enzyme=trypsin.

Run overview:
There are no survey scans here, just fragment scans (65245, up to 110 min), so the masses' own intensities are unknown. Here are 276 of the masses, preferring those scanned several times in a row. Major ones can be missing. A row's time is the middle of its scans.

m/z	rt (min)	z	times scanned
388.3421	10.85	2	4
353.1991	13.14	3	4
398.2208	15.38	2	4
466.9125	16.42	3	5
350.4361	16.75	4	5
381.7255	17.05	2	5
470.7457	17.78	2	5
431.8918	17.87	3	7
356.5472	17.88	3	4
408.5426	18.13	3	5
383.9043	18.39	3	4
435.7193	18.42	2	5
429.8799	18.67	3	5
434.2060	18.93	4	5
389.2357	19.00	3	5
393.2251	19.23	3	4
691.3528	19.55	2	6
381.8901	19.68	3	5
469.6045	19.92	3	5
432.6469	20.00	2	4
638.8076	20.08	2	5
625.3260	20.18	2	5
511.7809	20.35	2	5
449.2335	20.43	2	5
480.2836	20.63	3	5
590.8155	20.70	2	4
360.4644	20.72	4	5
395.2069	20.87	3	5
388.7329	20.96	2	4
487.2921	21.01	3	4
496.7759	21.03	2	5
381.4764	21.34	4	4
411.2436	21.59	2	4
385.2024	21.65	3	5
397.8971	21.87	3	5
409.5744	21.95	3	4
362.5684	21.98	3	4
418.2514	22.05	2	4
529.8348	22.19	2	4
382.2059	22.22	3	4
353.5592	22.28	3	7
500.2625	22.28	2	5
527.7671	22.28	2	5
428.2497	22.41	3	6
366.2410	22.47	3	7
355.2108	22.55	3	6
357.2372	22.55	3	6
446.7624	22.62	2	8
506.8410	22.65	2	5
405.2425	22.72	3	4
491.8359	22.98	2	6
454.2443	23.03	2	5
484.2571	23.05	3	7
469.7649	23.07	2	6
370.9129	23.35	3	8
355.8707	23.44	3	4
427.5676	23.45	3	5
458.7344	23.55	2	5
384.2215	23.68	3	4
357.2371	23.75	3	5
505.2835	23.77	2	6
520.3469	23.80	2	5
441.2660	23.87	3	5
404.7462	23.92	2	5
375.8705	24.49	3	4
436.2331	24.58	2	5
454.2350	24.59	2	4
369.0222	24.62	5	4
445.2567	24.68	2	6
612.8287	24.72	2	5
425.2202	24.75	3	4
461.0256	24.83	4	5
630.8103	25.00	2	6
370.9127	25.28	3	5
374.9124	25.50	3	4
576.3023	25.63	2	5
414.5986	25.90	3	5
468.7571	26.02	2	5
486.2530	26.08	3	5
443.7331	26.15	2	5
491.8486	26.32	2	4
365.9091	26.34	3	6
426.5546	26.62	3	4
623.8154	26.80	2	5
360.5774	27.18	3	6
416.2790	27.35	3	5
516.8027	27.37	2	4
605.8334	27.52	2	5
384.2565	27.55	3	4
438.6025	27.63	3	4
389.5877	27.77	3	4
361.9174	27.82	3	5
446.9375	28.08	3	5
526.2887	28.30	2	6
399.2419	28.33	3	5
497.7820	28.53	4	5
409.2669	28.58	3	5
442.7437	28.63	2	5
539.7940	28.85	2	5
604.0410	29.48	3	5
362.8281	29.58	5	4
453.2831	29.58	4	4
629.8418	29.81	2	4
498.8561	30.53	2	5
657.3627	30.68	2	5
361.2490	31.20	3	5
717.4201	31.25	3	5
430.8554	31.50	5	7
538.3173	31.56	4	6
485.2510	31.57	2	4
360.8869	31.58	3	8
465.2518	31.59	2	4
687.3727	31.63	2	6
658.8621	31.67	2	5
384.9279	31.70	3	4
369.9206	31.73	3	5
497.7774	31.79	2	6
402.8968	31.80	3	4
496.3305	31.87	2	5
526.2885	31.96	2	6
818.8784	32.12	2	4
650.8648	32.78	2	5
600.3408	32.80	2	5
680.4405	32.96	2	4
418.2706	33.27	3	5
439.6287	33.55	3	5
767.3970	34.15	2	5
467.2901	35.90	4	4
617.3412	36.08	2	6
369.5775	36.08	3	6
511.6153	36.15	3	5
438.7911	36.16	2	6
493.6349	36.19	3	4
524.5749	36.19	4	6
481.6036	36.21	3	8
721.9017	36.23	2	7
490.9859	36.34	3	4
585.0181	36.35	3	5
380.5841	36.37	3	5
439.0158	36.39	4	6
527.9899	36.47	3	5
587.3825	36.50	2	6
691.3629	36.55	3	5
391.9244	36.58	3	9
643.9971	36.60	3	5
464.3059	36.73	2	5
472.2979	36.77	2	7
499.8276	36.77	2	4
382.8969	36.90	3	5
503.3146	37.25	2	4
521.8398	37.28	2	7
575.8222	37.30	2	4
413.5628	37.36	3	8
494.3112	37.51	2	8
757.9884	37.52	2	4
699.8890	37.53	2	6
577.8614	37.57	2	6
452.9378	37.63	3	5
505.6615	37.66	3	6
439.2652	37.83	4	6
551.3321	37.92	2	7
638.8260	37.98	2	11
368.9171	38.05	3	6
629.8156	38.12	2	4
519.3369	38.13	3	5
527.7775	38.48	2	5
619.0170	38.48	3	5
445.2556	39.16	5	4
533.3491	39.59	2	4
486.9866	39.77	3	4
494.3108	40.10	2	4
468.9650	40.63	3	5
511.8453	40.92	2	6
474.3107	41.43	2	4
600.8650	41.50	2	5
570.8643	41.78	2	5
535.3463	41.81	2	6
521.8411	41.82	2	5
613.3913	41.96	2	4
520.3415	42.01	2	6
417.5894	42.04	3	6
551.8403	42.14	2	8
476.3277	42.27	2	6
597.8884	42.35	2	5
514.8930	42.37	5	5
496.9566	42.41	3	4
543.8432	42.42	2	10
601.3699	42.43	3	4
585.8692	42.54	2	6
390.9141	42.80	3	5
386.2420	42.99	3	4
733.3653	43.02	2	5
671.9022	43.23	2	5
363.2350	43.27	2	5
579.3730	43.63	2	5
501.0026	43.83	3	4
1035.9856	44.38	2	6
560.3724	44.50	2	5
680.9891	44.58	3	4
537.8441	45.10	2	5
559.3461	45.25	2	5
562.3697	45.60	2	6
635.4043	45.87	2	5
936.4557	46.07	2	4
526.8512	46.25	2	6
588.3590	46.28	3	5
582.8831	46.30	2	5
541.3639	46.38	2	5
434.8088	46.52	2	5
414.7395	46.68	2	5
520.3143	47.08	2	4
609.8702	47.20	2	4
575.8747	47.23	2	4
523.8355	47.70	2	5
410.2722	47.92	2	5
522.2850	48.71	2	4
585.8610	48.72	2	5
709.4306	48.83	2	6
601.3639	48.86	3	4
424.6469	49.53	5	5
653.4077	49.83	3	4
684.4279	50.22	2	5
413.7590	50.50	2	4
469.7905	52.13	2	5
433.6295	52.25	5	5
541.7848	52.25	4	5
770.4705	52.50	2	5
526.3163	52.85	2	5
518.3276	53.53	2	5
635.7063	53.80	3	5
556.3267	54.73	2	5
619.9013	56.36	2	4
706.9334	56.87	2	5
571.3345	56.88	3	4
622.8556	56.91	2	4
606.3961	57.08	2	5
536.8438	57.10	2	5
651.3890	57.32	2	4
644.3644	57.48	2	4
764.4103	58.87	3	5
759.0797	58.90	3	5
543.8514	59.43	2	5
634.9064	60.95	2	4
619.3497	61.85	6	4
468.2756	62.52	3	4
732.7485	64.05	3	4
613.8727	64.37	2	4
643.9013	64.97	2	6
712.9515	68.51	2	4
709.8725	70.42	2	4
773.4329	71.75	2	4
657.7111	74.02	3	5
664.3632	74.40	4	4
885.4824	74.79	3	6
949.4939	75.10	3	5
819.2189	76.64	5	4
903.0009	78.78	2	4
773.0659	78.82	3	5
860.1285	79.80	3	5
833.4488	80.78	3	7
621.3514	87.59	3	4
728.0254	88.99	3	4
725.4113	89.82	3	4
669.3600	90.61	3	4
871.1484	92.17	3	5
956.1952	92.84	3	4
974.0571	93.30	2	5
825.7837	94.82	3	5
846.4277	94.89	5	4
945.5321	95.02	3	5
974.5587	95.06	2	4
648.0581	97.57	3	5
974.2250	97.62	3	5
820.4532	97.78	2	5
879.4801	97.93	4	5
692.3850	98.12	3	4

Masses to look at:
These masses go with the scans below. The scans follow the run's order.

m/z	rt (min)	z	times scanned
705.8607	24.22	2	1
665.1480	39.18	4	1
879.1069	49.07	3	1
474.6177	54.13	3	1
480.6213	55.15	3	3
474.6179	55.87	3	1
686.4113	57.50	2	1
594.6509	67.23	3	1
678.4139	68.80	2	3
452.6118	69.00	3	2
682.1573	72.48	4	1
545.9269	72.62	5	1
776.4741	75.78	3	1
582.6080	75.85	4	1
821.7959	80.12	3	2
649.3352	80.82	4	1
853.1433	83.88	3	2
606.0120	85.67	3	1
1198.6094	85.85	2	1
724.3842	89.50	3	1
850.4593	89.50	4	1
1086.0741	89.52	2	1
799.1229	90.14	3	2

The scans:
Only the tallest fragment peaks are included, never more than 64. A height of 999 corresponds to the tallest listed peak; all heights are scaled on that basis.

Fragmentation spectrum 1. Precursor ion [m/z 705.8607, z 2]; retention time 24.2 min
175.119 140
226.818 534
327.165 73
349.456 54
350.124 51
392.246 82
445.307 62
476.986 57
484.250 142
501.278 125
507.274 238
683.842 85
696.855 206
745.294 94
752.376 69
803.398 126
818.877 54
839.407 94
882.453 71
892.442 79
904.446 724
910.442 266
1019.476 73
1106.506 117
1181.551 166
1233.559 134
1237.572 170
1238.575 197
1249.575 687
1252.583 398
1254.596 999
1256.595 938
Peptide candidates:
1. (+304.21)-SDTGSSAPSAAR, 0.99
Assigned peaks:
175.119 140 y1+
226.818 534 unassigned
327.165 73 int(APSA)
349.456 54 unassigned
350.124 51 unassigned
392.246 82 b1+
445.307 62 unassigned
476.986 57 unassigned
484.250 142 y5-NH3+
501.278 125 y5+
507.274 238 b2+
683.842 85 unassigned
696.855 206 parent-H2O++
745.294 94 unassigned
752.376 69 b5+
803.398 126 y9+
818.877 54 unassigned
839.407 94 b6+
882.453 71 a7+
892.442 79 unassigned
904.446 724 y10+
910.442 266 b7+
1019.476 73 y11+
1106.506 117 unassigned
1181.551 166 unassigned
1233.559 134 unassigned
1237.572 170 unassigned
1238.575 197 unassigned
1249.575 687 unassigned
1252.583 398 unassigned
1254.596 999 unassigned
1256.595 938 unassigned

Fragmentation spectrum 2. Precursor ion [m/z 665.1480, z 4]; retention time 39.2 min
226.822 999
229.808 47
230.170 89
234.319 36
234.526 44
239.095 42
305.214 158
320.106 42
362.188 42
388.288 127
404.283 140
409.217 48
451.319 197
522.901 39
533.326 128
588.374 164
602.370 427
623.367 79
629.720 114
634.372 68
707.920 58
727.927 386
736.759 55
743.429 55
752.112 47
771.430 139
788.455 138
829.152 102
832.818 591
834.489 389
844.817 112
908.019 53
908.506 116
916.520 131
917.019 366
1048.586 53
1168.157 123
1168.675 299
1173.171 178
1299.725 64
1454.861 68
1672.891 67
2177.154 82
Peptide candidates:
1. (+304.21)-VETHK(+304.21)PNSTK(+304.21)GDK(+304.21), 0.99
Assigned peaks:
226.822 999 unassigned
229.808 47 unassigned
230.170 89 unassigned
234.319 36 unassigned
234.526 44 unassigned
239.095 42 unassigned
305.214 158 cleaved tag
320.106 42 unassigned
362.188 42 unassigned
388.288 127 unassigned
404.283 140 b1+
409.217 48 unassigned
451.319 197 y1+
522.901 39 unassigned
533.326 128 b2+
588.374 164 unassigned
602.370 427 b5++
623.367 79 y3+
629.720 114 y9+++
634.372 68 b3+
707.920 58 b7++
727.927 386 y8++
736.759 55 unassigned
743.429 55 unassigned
752.112 47 unassigned
771.430 139 b4+
788.455 138 unassigned
829.152 102 unassigned
832.818 591 unassigned
834.489 389 unassigned
844.817 112 unassigned
908.019 53 unassigned
908.506 116 unassigned
916.520 131 unassigned
917.019 366 unassigned
1048.586 53 unassigned
1168.157 123 unassigned
1168.675 299 unassigned
1173.171 178 unassigned
1299.725 64 unassigned
1454.861 68 unassigned
1672.891 67 unassigned
2177.154 82 unassigned

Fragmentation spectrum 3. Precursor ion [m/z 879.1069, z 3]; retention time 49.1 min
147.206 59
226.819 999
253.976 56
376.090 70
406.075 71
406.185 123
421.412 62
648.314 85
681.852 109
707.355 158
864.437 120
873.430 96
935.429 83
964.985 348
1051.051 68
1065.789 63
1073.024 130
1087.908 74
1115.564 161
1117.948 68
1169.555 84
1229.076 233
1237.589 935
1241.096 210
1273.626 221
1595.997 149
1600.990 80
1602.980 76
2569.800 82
Peptide candidates:
1. (+304.21)-GETDVQNASRPIQASEIEAC(+57.02)R, 0.90
Assigned peaks:
147.206 59 unassigned
226.819 999 unassigned
253.976 56 unassigned
376.090 70 unassigned
406.075 71 unassigned
406.185 123 y3+
421.412 62 unassigned
648.314 85 y5+
681.852 109 b10++
707.355 158 b4+
864.437 120 unassigned
873.430 96 parent-NH3+++
935.429 83 y8+
964.985 348 y17++
1051.051 68 b17++
1065.789 63 unassigned
1073.024 130 y19++
1087.908 74 unassigned
1115.564 161 b18++
1117.948 68 unassigned
1169.555 84 unassigned
1229.076 233 unassigned
1237.589 935 unassigned
1241.096 210 unassigned
1273.626 221 y11+
1595.997 149 unassigned
1600.990 80 unassigned
1602.980 76 unassigned
2569.800 82 unassigned

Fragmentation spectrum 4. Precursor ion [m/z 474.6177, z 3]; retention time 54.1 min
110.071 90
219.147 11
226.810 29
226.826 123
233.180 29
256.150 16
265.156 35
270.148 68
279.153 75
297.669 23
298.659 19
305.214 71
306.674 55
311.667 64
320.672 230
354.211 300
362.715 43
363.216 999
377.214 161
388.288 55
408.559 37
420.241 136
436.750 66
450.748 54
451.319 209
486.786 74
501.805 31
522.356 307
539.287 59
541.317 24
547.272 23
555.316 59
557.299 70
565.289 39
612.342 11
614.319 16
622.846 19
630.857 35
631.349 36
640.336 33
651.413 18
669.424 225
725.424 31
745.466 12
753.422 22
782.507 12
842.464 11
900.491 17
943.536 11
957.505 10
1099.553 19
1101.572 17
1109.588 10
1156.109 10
Peptide candidates:
1. (+304.21)-DHT(-18.01)LFAK(+304.21), 0.90
Assigned peaks:
110.071 90 H immonium
219.147 11 unassigned
226.810 29 unassigned
226.826 123 unassigned
233.180 29 unassigned
256.150 16 unassigned
265.156 35 unassigned
270.148 68 b2-H2O++
279.153 75 b2++
297.669 23 unassigned
298.659 19 unassigned
305.214 71 cleaved tag
306.674 55 unassigned
311.667 64 b3-H2O++
320.672 230 b3++
354.211 300 unassigned
362.715 43 unassigned
363.216 999 unassigned
377.214 161 b4++
388.288 55 unassigned
408.559 37 unassigned
420.241 136 b1+
436.750 66 unassigned
450.748 54 b5++
451.319 209 y1+
486.786 74 unassigned
501.805 31 y6++
522.356 307 y2+
539.287 59 b2-H2O+
541.317 24 unassigned
547.272 23 unassigned
555.316 59 unassigned
557.299 70 b2+
565.289 39 unassigned
612.342 11 a3+
614.319 16 unassigned
622.846 19 unassigned
630.857 35 unassigned
631.349 36 unassigned
640.336 33 b3+
651.413 18 y3-H2O+
669.424 225 y3+
725.424 31 a4+
745.466 12 unassigned
753.422 22 b4+
782.507 12 y4+
842.464 11 unassigned
900.491 17 b5+
943.536 11 unassigned
957.505 10 unassigned
1099.553 19 unassigned
1101.572 17 unassigned
1109.588 10 unassigned
1156.109 10 unassigned

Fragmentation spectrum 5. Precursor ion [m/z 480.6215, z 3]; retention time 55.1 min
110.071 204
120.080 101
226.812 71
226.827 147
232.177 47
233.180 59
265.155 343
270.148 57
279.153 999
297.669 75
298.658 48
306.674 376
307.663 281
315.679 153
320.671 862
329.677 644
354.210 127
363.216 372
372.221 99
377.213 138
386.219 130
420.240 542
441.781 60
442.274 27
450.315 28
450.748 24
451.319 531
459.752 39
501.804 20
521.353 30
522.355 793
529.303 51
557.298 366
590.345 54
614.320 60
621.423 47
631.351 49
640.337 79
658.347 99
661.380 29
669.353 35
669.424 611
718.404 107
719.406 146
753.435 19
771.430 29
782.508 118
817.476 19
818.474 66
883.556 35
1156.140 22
Against scan 4, this peptide measures about 18.01 Da heavier. The peaks in common include that scan's b1+, b2+, b2++, y1+, y2+, y3+ and y4+. Moved by the same mass, divided by the ion's charge: scan 4's b3+ to 658.347, b3++ to 329.677, b4+ to 771.430, b4++ to 386.219, b5++ to 459.752.
Peptide candidates:
1. (+304.21)-DHTLFAK(+304.21), 0.99
Assigned peaks:
110.071 204 H immonium
120.080 101 F immonium
226.812 71 unassigned
226.827 147 unassigned
232.177 47 unassigned
233.180 59 unassigned
265.155 343 unassigned
270.148 57 b2-H2O++
279.153 999 b2++
297.669 75 unassigned
298.658 48 unassigned
306.674 376 unassigned
307.663 281 unassigned
315.679 153 unassigned
320.671 862 b3-H2O++
329.677 644 b3++
354.210 127 unassigned
363.216 372 unassigned
372.221 99 unassigned
377.213 138 b4-H2O++
386.219 130 b4++
420.240 542 b1+
441.781 60 unassigned
442.274 27 unassigned
450.315 28 unassigned
450.748 24 b5-H2O++
451.319 531 y1+
459.752 39 b5++
501.804 20 y6-H2O++
521.353 30 unassigned
522.355 793 y2+
529.303 51 a2+
557.298 366 b2+
590.345 54 unassigned
614.320 60 unassigned
621.423 47 unassigned
631.351 49 unassigned
640.337 79 b3-H2O+
658.347 99 b3+
661.380 29 unassigned
669.353 35 unassigned
669.424 611 y3+
718.404 107 unassigned
719.406 146 unassigned
753.435 19 unassigned
771.430 29 b4+
782.508 118 y4+
817.476 19 unassigned
818.474 66 unassigned
883.556 35 y5+
1156.140 22 unassigned

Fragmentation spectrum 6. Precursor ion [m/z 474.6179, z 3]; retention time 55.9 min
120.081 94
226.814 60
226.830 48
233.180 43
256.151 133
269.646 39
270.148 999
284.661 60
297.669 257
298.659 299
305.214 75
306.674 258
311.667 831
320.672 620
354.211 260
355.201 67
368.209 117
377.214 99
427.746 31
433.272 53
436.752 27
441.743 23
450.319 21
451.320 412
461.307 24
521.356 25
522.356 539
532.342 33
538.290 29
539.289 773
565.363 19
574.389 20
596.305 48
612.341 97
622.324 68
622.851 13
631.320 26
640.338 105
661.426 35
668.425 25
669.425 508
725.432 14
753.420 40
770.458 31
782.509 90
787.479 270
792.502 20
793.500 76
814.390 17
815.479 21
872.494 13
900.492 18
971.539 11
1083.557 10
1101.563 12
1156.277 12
The same precursor as scan 4, but 2 min later. A modification may sit on another residue here, which would move the fragments between the two sites. Recurring here: that scan's b3++, b4+, b4++, b5+, y1+, y2+, y3+ and y4+.
Peptide candidates:
1. (+304.21)-D(-18.01)HTLFAK(+304.21), 0.90
Assigned peaks:
120.081 94 F immonium
226.814 60 unassigned
226.830 48 unassigned
233.180 43 unassigned
256.151 133 unassigned
269.646 39 unassigned
270.148 999 b2++
284.661 60 unassigned
297.669 257 unassigned
298.659 299 unassigned
305.214 75 cleaved tag
306.674 258 unassigned
311.667 831 b3-H2O++
320.672 620 b3++
354.211 260 unassigned
355.201 67 unassigned
368.209 117 b4-H2O++
377.214 99 b4++
427.746 31 unassigned
433.272 53 y5-H2O++
436.752 27 unassigned
441.743 23 b5-H2O++
450.319 21 unassigned
451.320 412 y1+
461.307 24 unassigned
521.356 25 unassigned
522.356 539 y2+
532.342 33 unassigned
538.290 29 unassigned
539.289 773 b2+
565.363 19 unassigned
574.389 20 unassigned
596.305 48 unassigned
612.341 97 a3+
622.324 68 b3-H2O+
622.851 13 unassigned
631.320 26 unassigned
640.338 105 b3+
661.426 35 unassigned
668.425 25 unassigned
669.425 508 y3+
725.432 14 unassigned
753.420 40 b4+
770.458 31 unassigned
782.509 90 y4+
787.479 270 unassigned
792.502 20 unassigned
793.500 76 unassigned
814.390 17 unassigned
815.479 21 unassigned
872.494 13 a5+
900.492 18 b5+
971.539 11 unassigned
1083.557 10 unassigned
1101.563 12 unassigned
1156.277 12 unassigned

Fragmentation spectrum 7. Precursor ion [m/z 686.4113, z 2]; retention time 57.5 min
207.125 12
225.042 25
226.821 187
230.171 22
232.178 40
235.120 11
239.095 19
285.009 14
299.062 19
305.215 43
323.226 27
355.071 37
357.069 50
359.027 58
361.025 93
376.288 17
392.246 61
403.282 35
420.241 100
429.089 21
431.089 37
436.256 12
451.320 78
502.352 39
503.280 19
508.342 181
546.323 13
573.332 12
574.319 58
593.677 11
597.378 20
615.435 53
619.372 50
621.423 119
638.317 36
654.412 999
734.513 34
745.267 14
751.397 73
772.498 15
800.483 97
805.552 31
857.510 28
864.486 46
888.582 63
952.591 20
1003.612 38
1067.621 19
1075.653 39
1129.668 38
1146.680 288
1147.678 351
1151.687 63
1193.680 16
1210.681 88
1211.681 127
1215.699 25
Peptide candidates:
1. (+304.21)-DM(+15.99)ALLGK(+304.21), 0.99
Assigned peaks:
207.125 12 unassigned
225.042 25 unassigned
226.821 187 unassigned
230.171 22 unassigned
232.178 40 unassigned
235.120 11 unassigned
239.095 19 unassigned
285.009 14 unassigned
299.062 19 unassigned
305.215 43 cleaved tag
323.226 27 unassigned
355.071 37 unassigned
357.069 50 unassigned
359.027 58 unassigned
361.025 93 unassigned
376.288 17 unassigned
392.246 61 a1+
403.282 35 y5++
420.241 100 b1+
429.089 21 unassigned
431.089 37 unassigned
436.256 12 unassigned
451.320 78 y1+
502.352 39 unassigned
503.280 19 b2-CH4SO+
508.342 181 y2+
546.323 13 unassigned
573.332 12 unassigned
574.319 58 b3-CH4SO+
593.677 11 unassigned
597.378 20 unassigned
615.435 53 unassigned
619.372 50 unassigned
621.423 119 y3+
638.317 36 b3+
654.412 999 parent-CH4SO++
734.513 34 y4+
745.267 14 unassigned
751.397 73 b4+
772.498 15 unassigned
800.483 97 b5-CH4SO+
805.552 31 y5+
857.510 28 b6-CH4SO+
864.486 46 b5+
888.582 63 y6-CH4SO+
952.591 20 y6+
1003.612 38 unassigned
1067.621 19 unassigned
1075.653 39 unassigned
1129.668 38 unassigned
1146.680 288 unassigned
1147.678 351 unassigned
1151.687 63 unassigned
1193.680 16 unassigned
1210.681 88 unassigned
1211.681 127 unassigned
1215.699 25 unassigned

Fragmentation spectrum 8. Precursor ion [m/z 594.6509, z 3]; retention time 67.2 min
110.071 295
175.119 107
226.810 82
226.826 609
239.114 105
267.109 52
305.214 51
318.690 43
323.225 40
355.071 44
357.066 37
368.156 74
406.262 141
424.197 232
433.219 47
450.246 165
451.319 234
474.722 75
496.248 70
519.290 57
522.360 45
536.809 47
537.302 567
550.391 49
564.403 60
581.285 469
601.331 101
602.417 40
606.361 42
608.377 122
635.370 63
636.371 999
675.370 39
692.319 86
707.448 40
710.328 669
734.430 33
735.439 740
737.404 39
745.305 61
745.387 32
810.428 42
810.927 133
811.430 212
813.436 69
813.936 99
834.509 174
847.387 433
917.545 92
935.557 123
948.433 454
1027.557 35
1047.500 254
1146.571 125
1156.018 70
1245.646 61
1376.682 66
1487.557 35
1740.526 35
Peptide candidates:
1. (+304.21)-TMVVVTHEMGFAR, 0.99
Assigned peaks:
110.071 295 H immonium
175.119 107 y1+
226.810 82 unassigned
226.826 609 unassigned
239.114 105 int(TH)
267.109 52 int(HE)
305.214 51 cleaved tag
318.690 43 unassigned
323.225 40 unassigned
355.071 44 unassigned
357.066 37 unassigned
368.156 74 int(THE)
406.262 141 b1+
424.197 232 y7++
433.219 47 y4-NH3+
450.246 165 y4+
451.319 234 unassigned
474.722 75 y8++
496.248 70 unassigned
519.290 57 b2-H2O+
522.360 45 unassigned
536.809 47 b7++
537.302 567 b2+
550.391 49 unassigned
564.403 60 unassigned
581.285 469 y5+
601.331 101 b8++
602.417 40 unassigned
606.361 42 unassigned
608.377 122 a3+
635.370 63 unassigned
636.371 999 b3+
675.370 39 unassigned
692.319 86 y6-H2O+
707.448 40 a4+
710.328 669 y6+
734.430 33 unassigned
735.439 740 b4+
737.404 39 unassigned
745.305 61 unassigned
745.387 32 unassigned
810.428 42 unassigned
810.927 133 unassigned
811.430 212 unassigned
813.436 69 unassigned
813.936 99 unassigned
834.509 174 b5+
847.387 433 y7+
917.545 92 b6-H2O+
935.557 123 b6+
948.433 454 y8+
1027.557 35 unassigned
1047.500 254 y9+
1146.571 125 y10+
1156.018 70 unassigned
1245.646 61 y11+
1376.682 66 y12+
1487.557 35 unassigned
1740.526 35 unassigned

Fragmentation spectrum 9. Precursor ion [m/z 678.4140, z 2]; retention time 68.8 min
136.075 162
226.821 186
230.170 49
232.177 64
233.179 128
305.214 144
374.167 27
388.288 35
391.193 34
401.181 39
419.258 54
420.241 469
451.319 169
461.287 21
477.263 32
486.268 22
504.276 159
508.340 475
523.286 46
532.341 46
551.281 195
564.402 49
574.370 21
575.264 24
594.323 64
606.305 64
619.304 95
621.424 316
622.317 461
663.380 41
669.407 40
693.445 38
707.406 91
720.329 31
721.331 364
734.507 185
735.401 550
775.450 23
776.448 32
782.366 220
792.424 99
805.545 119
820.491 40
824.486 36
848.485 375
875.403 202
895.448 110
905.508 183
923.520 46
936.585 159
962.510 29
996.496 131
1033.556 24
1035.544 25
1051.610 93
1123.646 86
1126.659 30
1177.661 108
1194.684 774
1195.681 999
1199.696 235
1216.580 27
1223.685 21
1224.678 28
Against scan 7, this peptide measures about 15.99 Da lighter. Shared peaks include that scan's b1+, y1+, y2+, y3+, y4+ and y5+. Moved by the same mass: that scan's b3+ to 622.317, b4+ to 735.401, b5+ to 848.485, y6+ to 936.585.
Peptide candidates:
1. (+304.21)-DMALLGK(+304.21), 0.99
Assigned peaks:
136.075 162 unassigned
226.821 186 unassigned
230.170 49 unassigned
232.177 64 unassigned
233.179 128 unassigned
305.214 144 cleaved tag
374.167 27 unassigned
388.288 35 unassigned
391.193 34 unassigned
401.181 39 unassigned
419.258 54 unassigned
420.241 469 b1+
451.319 169 y1+
461.287 21 unassigned
477.263 32 unassigned
486.268 22 unassigned
504.276 159 unassigned
508.340 475 y2+
523.286 46 a2+
532.341 46 unassigned
551.281 195 b2+
564.402 49 unassigned
574.370 21 unassigned
575.264 24 unassigned
594.323 64 a3+
606.305 64 unassigned
619.304 95 unassigned
621.424 316 y3+
622.317 461 b3+
663.380 41 unassigned
669.407 40 parent-H2O++
693.445 38 unassigned
707.406 91 a4+
720.329 31 unassigned
721.331 364 unassigned
734.507 185 y4+
735.401 550 b4+
775.450 23 unassigned
776.448 32 unassigned
782.366 220 unassigned
792.424 99 unassigned
805.545 119 y5+
820.491 40 a5+
824.486 36 unassigned
848.485 375 b5+
875.403 202 unassigned
895.448 110 unassigned
905.508 183 b6+
923.520 46 unassigned
936.585 159 y6+
962.510 29 unassigned
996.496 131 unassigned
1033.556 24 unassigned
1035.544 25 unassigned
1051.610 93 unassigned
1123.646 86 unassigned
1126.659 30 unassigned
1177.661 108 unassigned
1194.684 774 unassigned
1195.681 999 unassigned
1199.696 235 unassigned
1216.580 27 unassigned
1223.685 21 unassigned
1224.678 28 unassigned
Another precursor seems to contribute: (+304.21)-DGEDPGYTLYDLSER, 3+, precursor 678.66. Ions: 391.193 y3+, 477.263 b2+, 504.276 y4+, 606.305 b3+, 619.304 y5+, 721.331 b4+, 782.366 y6+, 875.403 b6+, 895.448 y7+, 996.496 y8+, 1216.580 y10+

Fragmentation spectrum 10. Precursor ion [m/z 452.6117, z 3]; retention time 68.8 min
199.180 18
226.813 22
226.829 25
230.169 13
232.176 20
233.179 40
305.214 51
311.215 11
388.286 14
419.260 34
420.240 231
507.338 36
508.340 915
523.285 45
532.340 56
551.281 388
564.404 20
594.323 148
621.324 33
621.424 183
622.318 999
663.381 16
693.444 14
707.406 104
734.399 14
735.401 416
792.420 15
The same neutral mass as scan 9, at another charge and at about the same time. Shared peaks include that scan's b1+, b2+, b3+, b4+, y2+ and y3+.
Peptide candidates:
1. (+304.21)-DMALLGK(+304.21), 0.98
Assigned peaks:
199.180 18 unassigned
226.813 22 unassigned
226.829 25 unassigned
230.169 13 unassigned
232.176 20 unassigned
233.179 40 unassigned
305.214 51 cleaved tag
311.215 11 y3++
388.286 14 unassigned
419.260 34 unassigned
420.240 231 b1+
507.338 36 unassigned
508.340 915 y2+
523.285 45 a2+
532.340 56 unassigned
551.281 388 b2+
564.404 20 unassigned
594.323 148 a3+
621.324 33 unassigned
621.424 183 y3+
622.318 999 b3+
663.381 16 unassigned
693.444 14 unassigned
707.406 104 a4+
734.399 14 unassigned
735.401 416 b4+
792.420 15 unassigned

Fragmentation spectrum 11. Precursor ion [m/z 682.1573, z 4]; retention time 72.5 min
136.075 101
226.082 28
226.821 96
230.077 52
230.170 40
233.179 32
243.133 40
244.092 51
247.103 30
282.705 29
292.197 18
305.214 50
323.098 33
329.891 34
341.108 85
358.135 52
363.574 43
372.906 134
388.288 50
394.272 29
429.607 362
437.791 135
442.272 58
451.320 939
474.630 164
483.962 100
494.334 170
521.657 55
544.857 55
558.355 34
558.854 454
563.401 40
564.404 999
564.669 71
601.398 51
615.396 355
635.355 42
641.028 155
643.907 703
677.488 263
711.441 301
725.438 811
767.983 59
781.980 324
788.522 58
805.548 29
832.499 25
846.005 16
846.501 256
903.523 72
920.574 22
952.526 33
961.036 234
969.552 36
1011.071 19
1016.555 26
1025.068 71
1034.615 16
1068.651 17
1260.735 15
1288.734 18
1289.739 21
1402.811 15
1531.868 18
Peptide candidates:
1. (+304.21)-HK(+304.21)IEIGYLENDQLLK(+304.21), 0.99
Assigned peaks:
136.075 101 Y immonium
226.082 28 int(EN-H2O)
226.821 96 unassigned
230.077 52 int(ND)
230.170 40 unassigned
233.179 32 unassigned
243.133 40 int(IE)
244.092 51 int(EN)
247.103 30 unassigned
282.705 29 y2++
292.197 18 b2+++
305.214 50 cleaved tag
323.098 33 unassigned
329.891 34 b3+++
341.108 85 unassigned
358.135 52 int(NDQ)
363.574 43 unassigned
372.906 134 b4+++
388.288 50 unassigned
394.272 29 unassigned
429.607 362 b6+++
437.791 135 b2++
442.272 58 b1+
451.320 939 y1+
474.630 164 unassigned
483.962 100 b7+++
494.334 170 b3++
521.657 55 b8+++
544.857 55 unassigned
558.355 34 unassigned
558.854 454 b4++
563.401 40 unassigned
564.404 999 y2+
564.669 71 b9+++
601.398 51 unassigned
615.396 355 b5++
635.355 42 unassigned
641.028 155 b11+++
643.907 703 b6++
677.488 263 y3+
711.441 301 unassigned
725.438 811 b7++
767.983 59 unassigned
781.980 324 b8++
788.522 58 y4-NH3+
805.548 29 y4+
832.499 25 unassigned
846.005 16 unassigned
846.501 256 b9++
903.523 72 b10++
920.574 22 y5+
952.526 33 b11-NH3++
961.036 234 b11++
969.552 36 unassigned
1011.071 19 unassigned
1016.555 26 b12-NH3++
1025.068 71 b12++
1034.615 16 y6+
1068.651 17 unassigned
1260.735 15 unassigned
1288.734 18 unassigned
1289.739 21 unassigned
1402.811 15 unassigned
1531.868 18 unassigned

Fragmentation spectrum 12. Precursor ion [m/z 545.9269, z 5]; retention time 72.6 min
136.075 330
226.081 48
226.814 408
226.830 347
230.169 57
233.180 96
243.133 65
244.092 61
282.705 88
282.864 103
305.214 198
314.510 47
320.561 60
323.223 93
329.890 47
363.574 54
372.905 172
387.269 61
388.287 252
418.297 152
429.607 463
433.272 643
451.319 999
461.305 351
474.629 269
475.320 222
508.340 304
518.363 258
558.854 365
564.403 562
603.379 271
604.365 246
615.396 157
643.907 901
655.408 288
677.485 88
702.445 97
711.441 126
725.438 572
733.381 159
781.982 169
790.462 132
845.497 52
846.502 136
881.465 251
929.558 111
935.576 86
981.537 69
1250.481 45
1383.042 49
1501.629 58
Same neutral mass as scan 11, at another charge and at about the same time. Shared peaks include scan 11's b6+++, b7++, b8++, b9++, y1+, y2+, y2++ and y3+.
Peptide candidates:
1. (+304.21)-HK(+304.21)IEIGYLENDQLLK(+304.21), 0.99
Assigned peaks:
136.075 330 Y immonium
226.081 48 int(EN-H2O)
226.814 408 unassigned
226.830 347 unassigned
230.169 57 unassigned
233.180 96 unassigned
243.133 65 int(IE)
244.092 61 int(EN)
282.705 88 y2++
282.864 103 unassigned
305.214 198 cleaved tag
314.510 47 unassigned
320.561 60 unassigned
323.223 93 unassigned
329.890 47 b3+++
363.574 54 unassigned
372.905 172 b4+++
387.269 61 unassigned
388.287 252 unassigned
418.297 152 unassigned
429.607 463 b6+++
433.272 643 unassigned
451.319 999 y1+
461.305 351 unassigned
474.629 269 unassigned
475.320 222 unassigned
508.340 304 unassigned
518.363 258 unassigned
558.854 365 b4++
564.403 562 y2+
603.379 271 unassigned
604.365 246 unassigned
615.396 157 b5++
643.907 901 b6++
655.408 288 unassigned
677.485 88 y3+
702.445 97 unassigned
711.441 126 unassigned
725.438 572 b7++
733.381 159 unassigned
781.982 169 b8++
790.462 132 unassigned
845.497 52 unassigned
846.502 136 b9++
881.465 251 unassigned
929.558 111 unassigned
935.576 86 unassigned
981.537 69 unassigned
1250.481 45 unassigned
1383.042 49 unassigned
1501.629 58 unassigned

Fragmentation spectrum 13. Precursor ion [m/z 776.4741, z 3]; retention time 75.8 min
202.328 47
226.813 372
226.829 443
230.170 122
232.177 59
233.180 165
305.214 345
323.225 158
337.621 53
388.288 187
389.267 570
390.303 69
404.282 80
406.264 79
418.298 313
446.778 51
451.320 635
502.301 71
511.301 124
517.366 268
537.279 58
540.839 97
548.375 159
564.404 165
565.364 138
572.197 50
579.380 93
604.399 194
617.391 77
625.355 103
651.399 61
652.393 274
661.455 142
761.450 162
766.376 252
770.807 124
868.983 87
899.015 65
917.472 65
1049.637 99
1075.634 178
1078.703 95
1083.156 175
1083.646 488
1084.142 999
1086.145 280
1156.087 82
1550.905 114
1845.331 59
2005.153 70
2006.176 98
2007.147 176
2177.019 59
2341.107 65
Peptide candidates:
1. (+304.21)-ILK(+304.21)DLDEDIRGK(+304.21), 0.99
Assigned peaks:
202.328 47 unassigned
226.813 372 unassigned
226.829 443 unassigned
230.170 122 unassigned
232.177 59 unassigned
233.180 165 unassigned
305.214 345 cleaved tag
323.225 158 unassigned
337.621 53 unassigned
388.288 187 unassigned
389.267 570 y4++
390.303 69 a1+
404.282 80 unassigned
406.264 79 unassigned
418.298 313 b1+
446.778 51 y5++
451.320 635 y1+
502.301 71 y6-H2O++
511.301 124 y6++
517.366 268 unassigned
537.279 58 unassigned
540.839 97 unassigned
548.375 159 unassigned
564.404 165 unassigned
565.364 138 unassigned
572.197 50 unassigned
579.380 93 unassigned
604.399 194 unassigned
617.391 77 unassigned
625.355 103 y8++
651.399 61 unassigned
652.393 274 unassigned
661.455 142 unassigned
761.450 162 unassigned
766.376 252 unassigned
770.807 124 parent-NH3+++
868.983 87 unassigned
899.015 65 y10++
917.472 65 unassigned
1049.637 99 unassigned
1075.634 178 unassigned
1078.703 95 b4+
1083.156 175 unassigned
1083.646 488 unassigned
1084.142 999 unassigned
1086.145 280 unassigned
1156.087 82 unassigned
1550.905 114 b8+
1845.331 59 unassigned
2005.153 70 unassigned
2006.176 98 unassigned
2007.147 176 unassigned
2177.019 59 unassigned
2341.107 65 unassigned

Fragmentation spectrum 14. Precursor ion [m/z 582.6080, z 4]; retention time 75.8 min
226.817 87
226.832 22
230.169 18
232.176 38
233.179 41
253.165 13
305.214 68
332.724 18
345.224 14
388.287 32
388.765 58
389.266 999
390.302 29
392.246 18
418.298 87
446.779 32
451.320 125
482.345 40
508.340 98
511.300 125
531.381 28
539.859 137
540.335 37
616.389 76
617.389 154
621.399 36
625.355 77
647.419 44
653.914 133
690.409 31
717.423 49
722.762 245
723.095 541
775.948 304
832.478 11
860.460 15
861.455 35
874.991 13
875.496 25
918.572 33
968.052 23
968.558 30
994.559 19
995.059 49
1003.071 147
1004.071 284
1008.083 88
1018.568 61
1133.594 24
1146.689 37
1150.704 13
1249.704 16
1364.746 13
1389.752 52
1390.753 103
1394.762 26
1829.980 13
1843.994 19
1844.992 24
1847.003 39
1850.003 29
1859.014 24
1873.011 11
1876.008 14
The same neutral mass as scan 13, in a different charge state and at about the same time. Shared peaks include that scan's b1+, y1+, y4++, y5++, y6++ and y8++.
Peptide candidates:
1. (+304.21)-ILK(+304.21)DLDEDIRGK(+304.21), 0.99
Assigned peaks:
226.817 87 unassigned
226.832 22 unassigned
230.169 18 unassigned
232.176 38 unassigned
233.179 41 unassigned
253.165 13 unassigned
305.214 68 cleaved tag
332.724 18 y3++
345.224 14 unassigned
388.287 32 unassigned
388.765 58 unassigned
389.266 999 y4++
390.302 29 a1+
392.246 18 unassigned
418.298 87 b1+
446.779 32 y5++
451.320 125 y1+
482.345 40 b3++
508.340 98 y2+
511.300 125 y6++
531.381 28 b2+
539.859 137 b4++
540.335 37 unassigned
616.389 76 unassigned
617.389 154 unassigned
621.399 36 unassigned
625.355 77 y8++
647.419 44 y3-NH3+
653.914 133 b6++
690.409 31 unassigned
717.423 49 unassigned
722.762 245 unassigned
723.095 541 unassigned
775.948 304 b8++
832.478 11 unassigned
860.460 15 unassigned
861.455 35 unassigned
874.991 13 unassigned
875.496 25 unassigned
918.572 33 unassigned
968.052 23 unassigned
968.558 30 unassigned
994.559 19 unassigned
995.059 49 unassigned
1003.071 147 unassigned
1004.071 284 unassigned
1008.083 88 unassigned
1018.568 61 unassigned
1133.594 24 unassigned
1146.689 37 unassigned
1150.704 13 unassigned
1249.704 16 y8+
1364.746 13 unassigned
1389.752 52 unassigned
1390.753 103 unassigned
1394.762 26 unassigned
1829.980 13 unassigned
1843.994 19 unassigned
1844.992 24 unassigned
1847.003 39 unassigned
1850.003 29 unassigned
1859.014 24 unassigned
1873.011 11 unassigned
1876.008 14 unassigned

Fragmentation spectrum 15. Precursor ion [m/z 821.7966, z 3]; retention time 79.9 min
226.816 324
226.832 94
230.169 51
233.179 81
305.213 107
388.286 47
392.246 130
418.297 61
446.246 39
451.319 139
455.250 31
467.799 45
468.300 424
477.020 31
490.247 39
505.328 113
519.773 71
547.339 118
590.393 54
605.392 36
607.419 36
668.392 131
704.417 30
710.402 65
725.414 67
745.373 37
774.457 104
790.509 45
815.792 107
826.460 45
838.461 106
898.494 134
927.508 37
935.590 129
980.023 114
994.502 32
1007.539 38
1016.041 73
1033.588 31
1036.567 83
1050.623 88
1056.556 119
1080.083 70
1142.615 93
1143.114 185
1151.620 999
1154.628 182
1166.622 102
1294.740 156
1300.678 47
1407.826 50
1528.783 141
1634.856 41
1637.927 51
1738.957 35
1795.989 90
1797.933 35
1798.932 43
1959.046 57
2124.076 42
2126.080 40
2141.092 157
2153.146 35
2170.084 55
Peptide candidates:
1. (+304.21)-SLYGTTEIMLDQSIRK(+304.21), 0.99
Assigned peaks:
226.816 324 unassigned
226.832 94 unassigned
230.169 51 unassigned
233.179 81 unassigned
305.213 107 cleaved tag
388.286 47 unassigned
392.246 130 b1+
418.297 61 unassigned
446.246 39 unassigned
451.319 139 y1+
455.250 31 unassigned
467.799 45 unassigned
468.300 424 y5++
477.020 31 unassigned
490.247 39 unassigned
505.328 113 b2+
519.773 71 unassigned
547.339 118 unassigned
590.393 54 y2-NH3+
605.392 36 unassigned
607.419 36 y2+
668.392 131 b3+
704.417 30 y9++
710.402 65 unassigned
725.414 67 b4+
745.373 37 unassigned
774.457 104 unassigned
790.509 45 y4-NH3+
815.792 107 parent-H2O+++
826.460 45 b5+
838.461 106 unassigned
898.494 134 y13++
927.508 37 b6+
935.590 129 y5+
980.023 114 y14++
994.502 32 unassigned
1007.539 38 unassigned
1016.041 73 unassigned
1033.588 31 y6-NH3+
1036.567 83 y15++
1050.623 88 y6+
1056.556 119 b7+
1080.083 70 unassigned
1142.615 93 unassigned
1143.114 185 unassigned
1151.620 999 b8-H2O+
1154.628 182 unassigned
1166.622 102 unassigned
1294.740 156 y8+
1300.678 47 b9+
1407.826 50 y9+
1528.783 141 b11+
1634.856 41 unassigned
1637.927 51 y11+
1738.957 35 y12+
1795.989 90 y13+
1797.933 35 unassigned
1798.932 43 unassigned
1959.046 57 y14+
2124.076 42 unassigned
2126.080 40 unassigned
2141.092 157 unassigned
2153.146 35 unassigned
2170.084 55 unassigned

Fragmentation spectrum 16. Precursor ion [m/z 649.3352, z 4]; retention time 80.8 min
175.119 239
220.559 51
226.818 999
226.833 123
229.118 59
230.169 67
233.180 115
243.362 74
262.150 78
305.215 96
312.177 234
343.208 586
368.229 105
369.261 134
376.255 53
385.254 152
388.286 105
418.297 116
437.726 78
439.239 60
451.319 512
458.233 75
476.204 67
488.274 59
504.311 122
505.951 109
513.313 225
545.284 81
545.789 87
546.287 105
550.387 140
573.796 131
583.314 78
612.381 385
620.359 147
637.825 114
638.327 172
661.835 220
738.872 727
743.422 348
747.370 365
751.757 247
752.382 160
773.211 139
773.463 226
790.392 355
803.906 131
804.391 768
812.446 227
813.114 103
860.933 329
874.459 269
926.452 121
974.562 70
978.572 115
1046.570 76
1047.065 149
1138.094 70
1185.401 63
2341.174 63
Peptide candidates:
1. (+304.21)-TVDDRPYGGGPGMLMMVQPLR, 0.99
Assigned peaks:
175.119 239 y1+
220.559 51 unassigned
226.818 999 unassigned
226.833 123 unassigned
229.118 59 unassigned
230.169 67 unassigned
233.180 115 unassigned
243.362 74 unassigned
262.150 78 unassigned
305.215 96 cleaved tag
312.177 234 unassigned
343.208 586 unassigned
368.229 105 y3-NH3+
369.261 134 unassigned
376.255 53 unassigned
385.254 152 y3+
388.286 105 unassigned
418.297 116 unassigned
437.726 78 unassigned
439.239 60 unassigned
451.319 512 unassigned
458.233 75 unassigned
476.204 67 unassigned
488.274 59 unassigned
504.311 122 unassigned
505.951 109 unassigned
513.313 225 y4+
545.284 81 unassigned
545.789 87 unassigned
546.287 105 unassigned
550.387 140 unassigned
573.796 131 unassigned
583.314 78 unassigned
612.381 385 y5+
620.359 147 b3+
637.825 114 unassigned
638.327 172 unassigned
661.835 220 b10++
738.872 727 b12++
743.422 348 y6+
747.370 365 unassigned
751.757 247 unassigned
752.382 160 unassigned
773.211 139 unassigned
773.463 226 unassigned
790.392 355 unassigned
803.906 131 unassigned
804.391 768 b13++
812.446 227 unassigned
813.114 103 unassigned
860.933 329 b14++
874.459 269 y7+
926.452 121 b15++
974.562 70 unassigned
978.572 115 unassigned
1046.570 76 unassigned
1047.065 149 unassigned
1138.094 70 unassigned
1185.401 63 unassigned
2341.174 63 unassigned

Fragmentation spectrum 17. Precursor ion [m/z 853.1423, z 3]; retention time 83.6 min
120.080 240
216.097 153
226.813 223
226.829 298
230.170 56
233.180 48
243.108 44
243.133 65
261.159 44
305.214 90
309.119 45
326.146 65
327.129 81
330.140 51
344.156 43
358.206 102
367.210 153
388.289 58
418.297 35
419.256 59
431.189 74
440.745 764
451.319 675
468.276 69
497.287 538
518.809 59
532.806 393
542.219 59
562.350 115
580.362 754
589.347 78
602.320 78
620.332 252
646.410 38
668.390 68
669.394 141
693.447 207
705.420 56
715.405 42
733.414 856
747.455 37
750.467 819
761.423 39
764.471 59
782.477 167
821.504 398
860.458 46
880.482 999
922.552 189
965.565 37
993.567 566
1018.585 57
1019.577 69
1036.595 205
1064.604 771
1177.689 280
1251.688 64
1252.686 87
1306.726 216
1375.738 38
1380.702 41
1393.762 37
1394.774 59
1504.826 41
Peptide candidates:
1. (+304.21)-NGGSLFLAIESQNTAGLEK(+304.21), 0.99
Assigned peaks:
120.080 240 F immonium
216.097 153 int(SQ)
226.813 223 unassigned
226.829 298 unassigned
230.170 56 unassigned
233.180 48 unassigned
243.108 44 int(QN)
243.133 65 int(IE)
261.159 44 int(LF)
305.214 90 cleaved tag
309.119 45 unassigned
326.146 65 int(QNT-H2O)
327.129 81 unassigned
330.140 51 int(SQN)
344.156 43 int(QNT)
358.206 102 unassigned
367.210 153 unassigned
388.289 58 unassigned
418.297 35 unassigned
419.256 59 b1+
431.189 74 int(SQNT)
440.745 764 unassigned
451.319 675 y1+
468.276 69 unassigned
497.287 538 unassigned
518.809 59 unassigned
532.806 393 unassigned
542.219 59 unassigned
562.350 115 y2-H2O+
580.362 754 y2+
589.347 78 unassigned
602.320 78 b4-H2O+
620.332 252 b4+
646.410 38 unassigned
668.390 68 unassigned
669.394 141 unassigned
693.447 207 y3+
705.420 56 a5+
715.405 42 b5-H2O+
733.414 856 b5+
747.455 37 unassigned
750.467 819 y4+
761.423 39 unassigned
764.471 59 unassigned
782.477 167 unassigned
821.504 398 y5+
860.458 46 unassigned
880.482 999 b6+
922.552 189 y6+
965.565 37 unassigned
993.567 566 b7+
1018.585 57 y7-H2O+
1019.577 69 y7-NH3+
1036.595 205 y7+
1064.604 771 b8+
1177.689 280 b9+
1251.688 64 y9+
1252.686 87 y9+ isotope
1306.726 216 b10+
1375.738 38 unassigned
1380.702 41 unassigned
1393.762 37 b11+
1394.774 59 b11+ isotope
1504.826 41 unassigned

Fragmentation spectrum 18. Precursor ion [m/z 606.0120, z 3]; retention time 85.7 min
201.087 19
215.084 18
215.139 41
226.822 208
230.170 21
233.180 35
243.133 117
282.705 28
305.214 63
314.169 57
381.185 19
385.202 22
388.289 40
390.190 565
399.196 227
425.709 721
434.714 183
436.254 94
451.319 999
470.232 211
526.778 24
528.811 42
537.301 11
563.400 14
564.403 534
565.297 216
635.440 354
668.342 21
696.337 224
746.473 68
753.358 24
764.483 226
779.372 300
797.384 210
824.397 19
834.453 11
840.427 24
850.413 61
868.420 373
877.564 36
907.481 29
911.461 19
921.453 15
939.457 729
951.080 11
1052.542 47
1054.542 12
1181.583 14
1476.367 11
Peptide candidates:
1. (+304.21)-MEMTAALEALK(+304.21), 0.99
Assigned peaks:
201.087 19 int(EA)
215.084 18 unassigned
215.139 41 int(LE-CO)
226.822 208 unassigned
230.170 21 unassigned
233.180 35 unassigned
243.133 117 int(LE)
282.705 28 y2++
305.214 63 cleaved tag
314.169 57 int(ALE)
381.185 19 unassigned
385.202 22 unassigned
388.289 40 unassigned
390.190 565 unassigned
399.196 227 unassigned
425.709 721 unassigned
434.714 183 unassigned
436.254 94 b1+
451.319 999 y1+
470.232 211 unassigned
526.778 24 unassigned
528.811 42 unassigned
537.301 11 a2+
563.400 14 unassigned
564.403 534 y2+
565.297 216 b2+
635.440 354 y3+
668.342 21 a3+
696.337 224 b3+
746.473 68 y4-H2O+
753.358 24 unassigned
764.483 226 y4+
779.372 300 b4-H2O+
797.384 210 b4+
824.397 19 unassigned
834.453 11 unassigned
840.427 24 a5+
850.413 61 b5-H2O+
868.420 373 b5+
877.564 36 y5+
907.481 29 unassigned
911.461 19 a6+
921.453 15 b6-H2O+
939.457 729 b6+
951.080 11 unassigned
1052.542 47 b7+
1054.542 12 unassigned
1181.583 14 b8+
1476.367 11 unassigned

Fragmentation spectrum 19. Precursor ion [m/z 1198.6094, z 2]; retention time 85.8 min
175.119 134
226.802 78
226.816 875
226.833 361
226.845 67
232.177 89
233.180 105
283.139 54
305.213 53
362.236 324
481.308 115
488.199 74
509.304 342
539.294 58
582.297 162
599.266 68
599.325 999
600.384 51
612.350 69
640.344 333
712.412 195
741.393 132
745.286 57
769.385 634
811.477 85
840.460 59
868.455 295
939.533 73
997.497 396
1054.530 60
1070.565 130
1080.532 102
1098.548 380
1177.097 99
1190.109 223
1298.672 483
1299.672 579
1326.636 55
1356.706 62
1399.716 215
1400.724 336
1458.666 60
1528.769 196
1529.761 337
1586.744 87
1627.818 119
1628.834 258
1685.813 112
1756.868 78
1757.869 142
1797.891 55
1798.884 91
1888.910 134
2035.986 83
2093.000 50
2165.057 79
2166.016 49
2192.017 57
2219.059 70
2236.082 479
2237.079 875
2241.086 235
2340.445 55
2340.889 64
Peptide candidates:
1. (+304.21)-GFMEVETPMMQVIPGGAAAR, 0.99
Assigned peaks:
175.119 134 y1+
226.802 78 unassigned
226.816 875 unassigned
226.833 361 unassigned
226.845 67 unassigned
232.177 89 unassigned
233.180 105 unassigned
283.139 54 int(PGGA)
305.213 53 cleaved tag
362.236 324 b1+
481.308 115 a2+
488.199 74 int(PMMQ)
509.304 342 b2+
539.294 58 unassigned
582.297 162 y7-NH3+
599.266 68 unassigned
599.325 999 y7+
600.384 51 unassigned
612.350 69 a3+
640.344 333 b3+
712.412 195 y8+
741.393 132 a4+
745.286 57 unassigned
769.385 634 b4+
811.477 85 y9+
840.460 59 a5+
868.455 295 b5+
939.533 73 y10+
997.497 396 b6+
1054.530 60 unassigned
1070.565 130 unassigned
1080.532 102 b7-H2O+
1098.548 380 b7+
1177.097 99 unassigned
1190.109 223 unassigned
1298.672 483 y13+
1299.672 579 y13+ isotope
1326.636 55 b9+
1356.706 62 unassigned
1399.716 215 y14+
1400.724 336 y14+ isotope
1458.666 60 unassigned
1528.769 196 y15+
1529.761 337 y15+ isotope
1586.744 87 unassigned
1627.818 119 y16+
1628.834 258 unassigned
1685.813 112 unassigned
1756.868 78 y17+
1757.869 142 y17+ isotope
1797.891 55 b13+
1798.884 91 b13+ isotope
1888.910 134 unassigned
2035.986 83 unassigned
2093.000 50 unassigned
2165.057 79 unassigned
2166.016 49 unassigned
2192.017 57 unassigned
2219.059 70 unassigned
2236.082 479 unassigned
2237.079 875 unassigned
2241.086 235 unassigned
2340.445 55 unassigned
2340.889 64 unassigned

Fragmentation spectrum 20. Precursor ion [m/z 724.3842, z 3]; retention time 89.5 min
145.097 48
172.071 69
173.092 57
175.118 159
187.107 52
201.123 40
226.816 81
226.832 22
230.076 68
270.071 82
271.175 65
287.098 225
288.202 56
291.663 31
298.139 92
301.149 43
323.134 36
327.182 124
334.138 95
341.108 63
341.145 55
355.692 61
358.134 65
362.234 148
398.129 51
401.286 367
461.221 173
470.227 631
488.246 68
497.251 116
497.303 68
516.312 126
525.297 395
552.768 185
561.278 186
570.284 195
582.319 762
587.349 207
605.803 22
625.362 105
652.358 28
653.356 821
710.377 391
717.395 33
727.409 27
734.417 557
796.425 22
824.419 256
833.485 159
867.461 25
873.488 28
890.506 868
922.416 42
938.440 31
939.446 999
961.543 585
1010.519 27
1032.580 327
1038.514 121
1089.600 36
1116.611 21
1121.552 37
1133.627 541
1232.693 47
Peptide candidates:
1. (+304.21)-GYGAGNDVTAAGVFADLLR, 0.99
Assigned peaks:
145.097 48 int(TA-CO)
172.071 69 int(GN)
173.092 57 int(TA)
175.118 159 y1+
187.107 52 unassigned
201.123 40 int(VT)
226.816 81 unassigned
226.832 22 unassigned
230.076 68 int(ND)
270.071 82 unassigned
271.175 65 y2-NH3+
287.098 225 int(GND)
288.202 56 y2+
291.663 31 unassigned
298.139 92 unassigned
301.149 43 int(TAAG)
323.134 36 unassigned
327.182 124 unassigned
334.138 95 int(FAD)
341.108 63 unassigned
341.145 55 unassigned
355.692 61 unassigned
358.134 65 int(AGND)
362.234 148 b1+
398.129 51 unassigned
401.286 367 y3+
461.221 173 unassigned
470.227 631 unassigned
488.246 68 unassigned
497.251 116 unassigned
497.303 68 a2+
516.312 126 y4+
525.297 395 b2+
552.768 185 unassigned
561.278 186 unassigned
570.284 195 unassigned
582.319 762 b3+
587.349 207 y5+
605.803 22 unassigned
625.362 105 a4+
652.358 28 unassigned
653.356 821 b4+
710.377 391 b5+
717.395 33 y6-NH3+
727.409 27 unassigned
734.417 557 y6+
796.425 22 a6+
824.419 256 b6+
833.485 159 y7+
867.461 25 unassigned
873.488 28 y8-NH3+
890.506 868 y8+
922.416 42 b7-NH3+
938.440 31 unassigned
939.446 999 b7+
961.543 585 y9+
1010.519 27 a8+
1032.580 327 y10+
1038.514 121 b8+
1089.600 36 unassigned
1116.611 21 y11-NH3+
1121.552 37 b9-H2O+
1133.627 541 y11+
1232.693 47 y12+

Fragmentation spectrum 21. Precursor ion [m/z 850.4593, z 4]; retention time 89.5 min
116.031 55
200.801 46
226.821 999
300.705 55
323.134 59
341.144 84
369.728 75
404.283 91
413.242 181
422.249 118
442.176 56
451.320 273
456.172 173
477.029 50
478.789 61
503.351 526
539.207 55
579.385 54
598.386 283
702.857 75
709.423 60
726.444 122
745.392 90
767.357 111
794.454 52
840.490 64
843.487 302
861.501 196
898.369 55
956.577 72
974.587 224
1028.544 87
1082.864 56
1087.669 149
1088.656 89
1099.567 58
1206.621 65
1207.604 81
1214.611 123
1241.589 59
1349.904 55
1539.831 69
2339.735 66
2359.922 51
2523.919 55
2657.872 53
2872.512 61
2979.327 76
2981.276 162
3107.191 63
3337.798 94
Peptide candidates:
1. (+304.21)-VVPSSSLIPENDPTLLFAN(+0.98)AGMNQFK(+304.21), 0.85
2. (+304.21)-VVPSSSLIPEN(+0.98)DPTLLFANAGMNQFK(+304.21), 0.05
Assigned peaks (first sequence):
116.031 55 unassigned
200.801 46 unassigned
226.821 999 unassigned
300.705 55 unassigned
323.134 59 int(PEN-H2O)
341.144 84 int(PEN)
369.728 75 unassigned
404.283 91 b1+
413.242 181 unassigned
422.249 118 unassigned
442.176 56 unassigned
451.320 273 y1+
456.172 173 int(PEND)
477.029 50 unassigned
478.789 61 unassigned
503.351 526 b2+
539.207 55 unassigned
579.385 54 unassigned
598.386 283 y2+
702.857 75 unassigned
709.423 60 y3-NH3+
726.444 122 y3+
745.392 90 unassigned
767.357 111 unassigned
794.454 52 unassigned
840.490 64 y4+
843.487 302 b6-H2O+
861.501 196 b6+
898.369 55 unassigned
956.577 72 b7-H2O+
974.587 224 b7+
1028.544 87 y6+
1082.864 56 unassigned
1087.669 149 b8+
1088.656 89 unassigned
1099.567 58 unassigned
1206.621 65 unassigned
1207.604 81 unassigned
1214.611 123 y8+
1241.589 59 unassigned
1349.904 55 unassigned
1539.831 69 unassigned
2339.735 66 unassigned
2359.922 51 unassigned
2523.919 55 unassigned
2657.872 53 unassigned
2872.512 61 unassigned
2979.327 76 unassigned
2981.276 162 unassigned
3107.191 63 unassigned
3337.798 94 unassigned

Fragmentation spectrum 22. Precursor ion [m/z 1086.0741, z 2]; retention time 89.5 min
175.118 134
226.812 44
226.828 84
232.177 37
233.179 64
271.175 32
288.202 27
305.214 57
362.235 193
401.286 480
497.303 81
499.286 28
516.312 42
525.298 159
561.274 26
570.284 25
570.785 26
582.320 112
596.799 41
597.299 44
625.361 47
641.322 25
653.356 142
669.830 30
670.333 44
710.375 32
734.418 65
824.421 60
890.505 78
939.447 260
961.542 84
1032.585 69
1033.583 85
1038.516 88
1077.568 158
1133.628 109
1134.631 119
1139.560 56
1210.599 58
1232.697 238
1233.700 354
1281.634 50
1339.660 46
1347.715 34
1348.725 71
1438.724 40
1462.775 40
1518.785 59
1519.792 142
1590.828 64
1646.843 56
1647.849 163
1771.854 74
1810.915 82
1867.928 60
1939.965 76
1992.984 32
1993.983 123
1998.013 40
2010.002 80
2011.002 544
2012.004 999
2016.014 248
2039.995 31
The same neutral mass as scan 20, at another charge and at about the same time. The peaks in common include that scan's y3+, y4+, y6+, y8+, y9+, y10+, y11+ and y12+.
Peptide candidates:
1. (+304.21)-GYGAGNDVTAAGVFADLLR, 0.99
Assigned peaks:
175.118 134 y1+
226.812 44 unassigned
226.828 84 unassigned
232.177 37 unassigned
233.179 64 unassigned
271.175 32 y2-NH3+
288.202 27 y2+
305.214 57 cleaved tag
362.235 193 b1+
401.286 480 y3+
497.303 81 a2+
499.286 28 y4-NH3+
516.312 42 y4+
525.298 159 b2+
561.274 26 unassigned
570.284 25 unassigned
570.785 26 unassigned
582.320 112 b3+
596.799 41 unassigned
597.299 44 unassigned
625.361 47 a4+
641.322 25 unassigned
653.356 142 b4+
669.830 30 unassigned
670.333 44 unassigned
710.375 32 b5+
734.418 65 y6+
824.421 60 b6+
890.505 78 y8+
939.447 260 b7+
961.542 84 y9+
1032.585 69 y10+
1033.583 85 y10+ isotope
1038.516 88 b8+
1077.568 158 unassigned
1133.628 109 y11+
1134.631 119 y11+ isotope
1139.560 56 b9+
1210.599 58 b10+
1232.697 238 y12+
1233.700 354 y12+ isotope
1281.634 50 b11+
1339.660 46 unassigned
1347.715 34 y13+
1348.725 71 unassigned
1438.724 40 unassigned
1462.775 40 unassigned
1518.785 59 y15+
1519.792 142 unassigned
1590.828 64 unassigned
1646.843 56 y17+
1647.849 163 unassigned
1771.854 74 unassigned
1810.915 82 unassigned
1867.928 60 unassigned
1939.965 76 unassigned
1992.984 32 unassigned
1993.983 123 unassigned
1998.013 40 unassigned
2010.002 80 unassigned
2011.002 544 unassigned
2012.004 999 unassigned
2016.014 248 unassigned
2039.995 31 unassigned

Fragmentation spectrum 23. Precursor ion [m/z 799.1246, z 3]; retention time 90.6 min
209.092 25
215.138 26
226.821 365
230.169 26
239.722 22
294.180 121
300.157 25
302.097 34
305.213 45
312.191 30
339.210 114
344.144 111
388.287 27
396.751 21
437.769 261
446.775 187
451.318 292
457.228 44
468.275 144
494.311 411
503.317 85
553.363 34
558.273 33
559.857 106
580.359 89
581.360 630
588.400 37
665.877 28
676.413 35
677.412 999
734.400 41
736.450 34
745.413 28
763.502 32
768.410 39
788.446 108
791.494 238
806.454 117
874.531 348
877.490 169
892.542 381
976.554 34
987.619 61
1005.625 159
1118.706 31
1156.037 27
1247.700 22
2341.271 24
Peptide candidates:
1. (+304.21)-YIPLTILDDAVAEPEK(+304.21), 0.99
Assigned peaks:
209.092 25 unassigned
215.138 26 int(LT)
226.821 365 unassigned
230.169 26 unassigned
239.722 22 unassigned
294.180 121 int(PLT-H2O)
300.157 25 unassigned
302.097 34 int(DDA)
305.213 45 cleaved tag
312.191 30 int(PLT)
339.210 114 y3++
344.144 111 int(LDD)
388.287 27 unassigned
396.751 21 unassigned
437.769 261 unassigned
446.775 187 unassigned
451.318 292 y1+
457.228 44 int(ILDD)
468.275 144 b1+
494.311 411 unassigned
503.317 85 unassigned
553.363 34 a2+
558.273 33 unassigned
559.857 106 unassigned
580.359 89 y2+
581.360 630 b2+
588.400 37 unassigned
665.877 28 unassigned
676.413 35 unassigned
677.412 999 y3+
734.400 41 unassigned
736.450 34 unassigned
745.413 28 unassigned
763.502 32 a4+
768.410 39 unassigned
788.446 108 y4-H2O+
791.494 238 b4+
806.454 117 y4+
874.531 348 b5-H2O+
877.490 169 y5+
892.542 381 b5+
976.554 34 y6+
987.619 61 b6-H2O+
1005.625 159 b6+
1118.706 31 b7+
1156.037 27 unassigned
1247.700 22 unassigned
2341.271 24 unassigned

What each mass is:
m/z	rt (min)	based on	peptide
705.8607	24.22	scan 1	(+304.21)-SDTGSSAPSAAR
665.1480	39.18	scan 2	(+304.21)-VETHK(+304.21)PNSTK(+304.21)GDK(+304.21)
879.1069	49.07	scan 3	(+304.21)-GETDVQNASRPIQASEIEAC(+57.02)R
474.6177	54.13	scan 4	(+304.21)-DHT(-18.01)LFAK(+304.21)
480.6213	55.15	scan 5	(+304.21)-DHTLFAK(+304.21)
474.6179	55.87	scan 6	(+304.21)-D(-18.01)HTLFAK(+304.21)
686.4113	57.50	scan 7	(+304.21)-DM(+15.99)ALLGK(+304.21)
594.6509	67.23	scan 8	(+304.21)-TMVVVTHEMGFAR
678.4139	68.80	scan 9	(+304.21)-DMALLGK(+304.21)
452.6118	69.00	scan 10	(+304.21)-DMALLGK(+304.21)
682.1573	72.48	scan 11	(+304.21)-HK(+304.21)IEIGYLENDQLLK(+304.21)
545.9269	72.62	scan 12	(+304.21)-HK(+304.21)IEIGYLENDQLLK(+304.21)
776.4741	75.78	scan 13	(+304.21)-ILK(+304.21)DLDEDIRGK(+304.21)
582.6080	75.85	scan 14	(+304.21)-ILK(+304.21)DLDEDIRGK(+304.21)
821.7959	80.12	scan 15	(+304.21)-SLYGTTEIMLDQSIRK(+304.21)
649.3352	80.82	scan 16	(+304.21)-TVDDRPYGGGPGMLMMVQPLR
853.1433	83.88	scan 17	(+304.21)-NGGSLFLAIESQNTAGLEK(+304.21)
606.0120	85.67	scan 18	(+304.21)-MEMTAALEALK(+304.21)
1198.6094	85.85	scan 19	(+304.21)-GFMEVETPMMQVIPGGAAAR
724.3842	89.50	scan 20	(+304.21)-GYGAGNDVTAAGVFADLLR
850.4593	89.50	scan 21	(+304.21)-VVPSSSLIPENDPTLLFAN(+0.98)AGMNQFK(+304.21)
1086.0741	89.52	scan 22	(+304.21)-GYGAGNDVTAAGVFADLLR
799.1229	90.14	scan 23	(+304.21)-YIPLTILDDAVAEPEK(+304.21)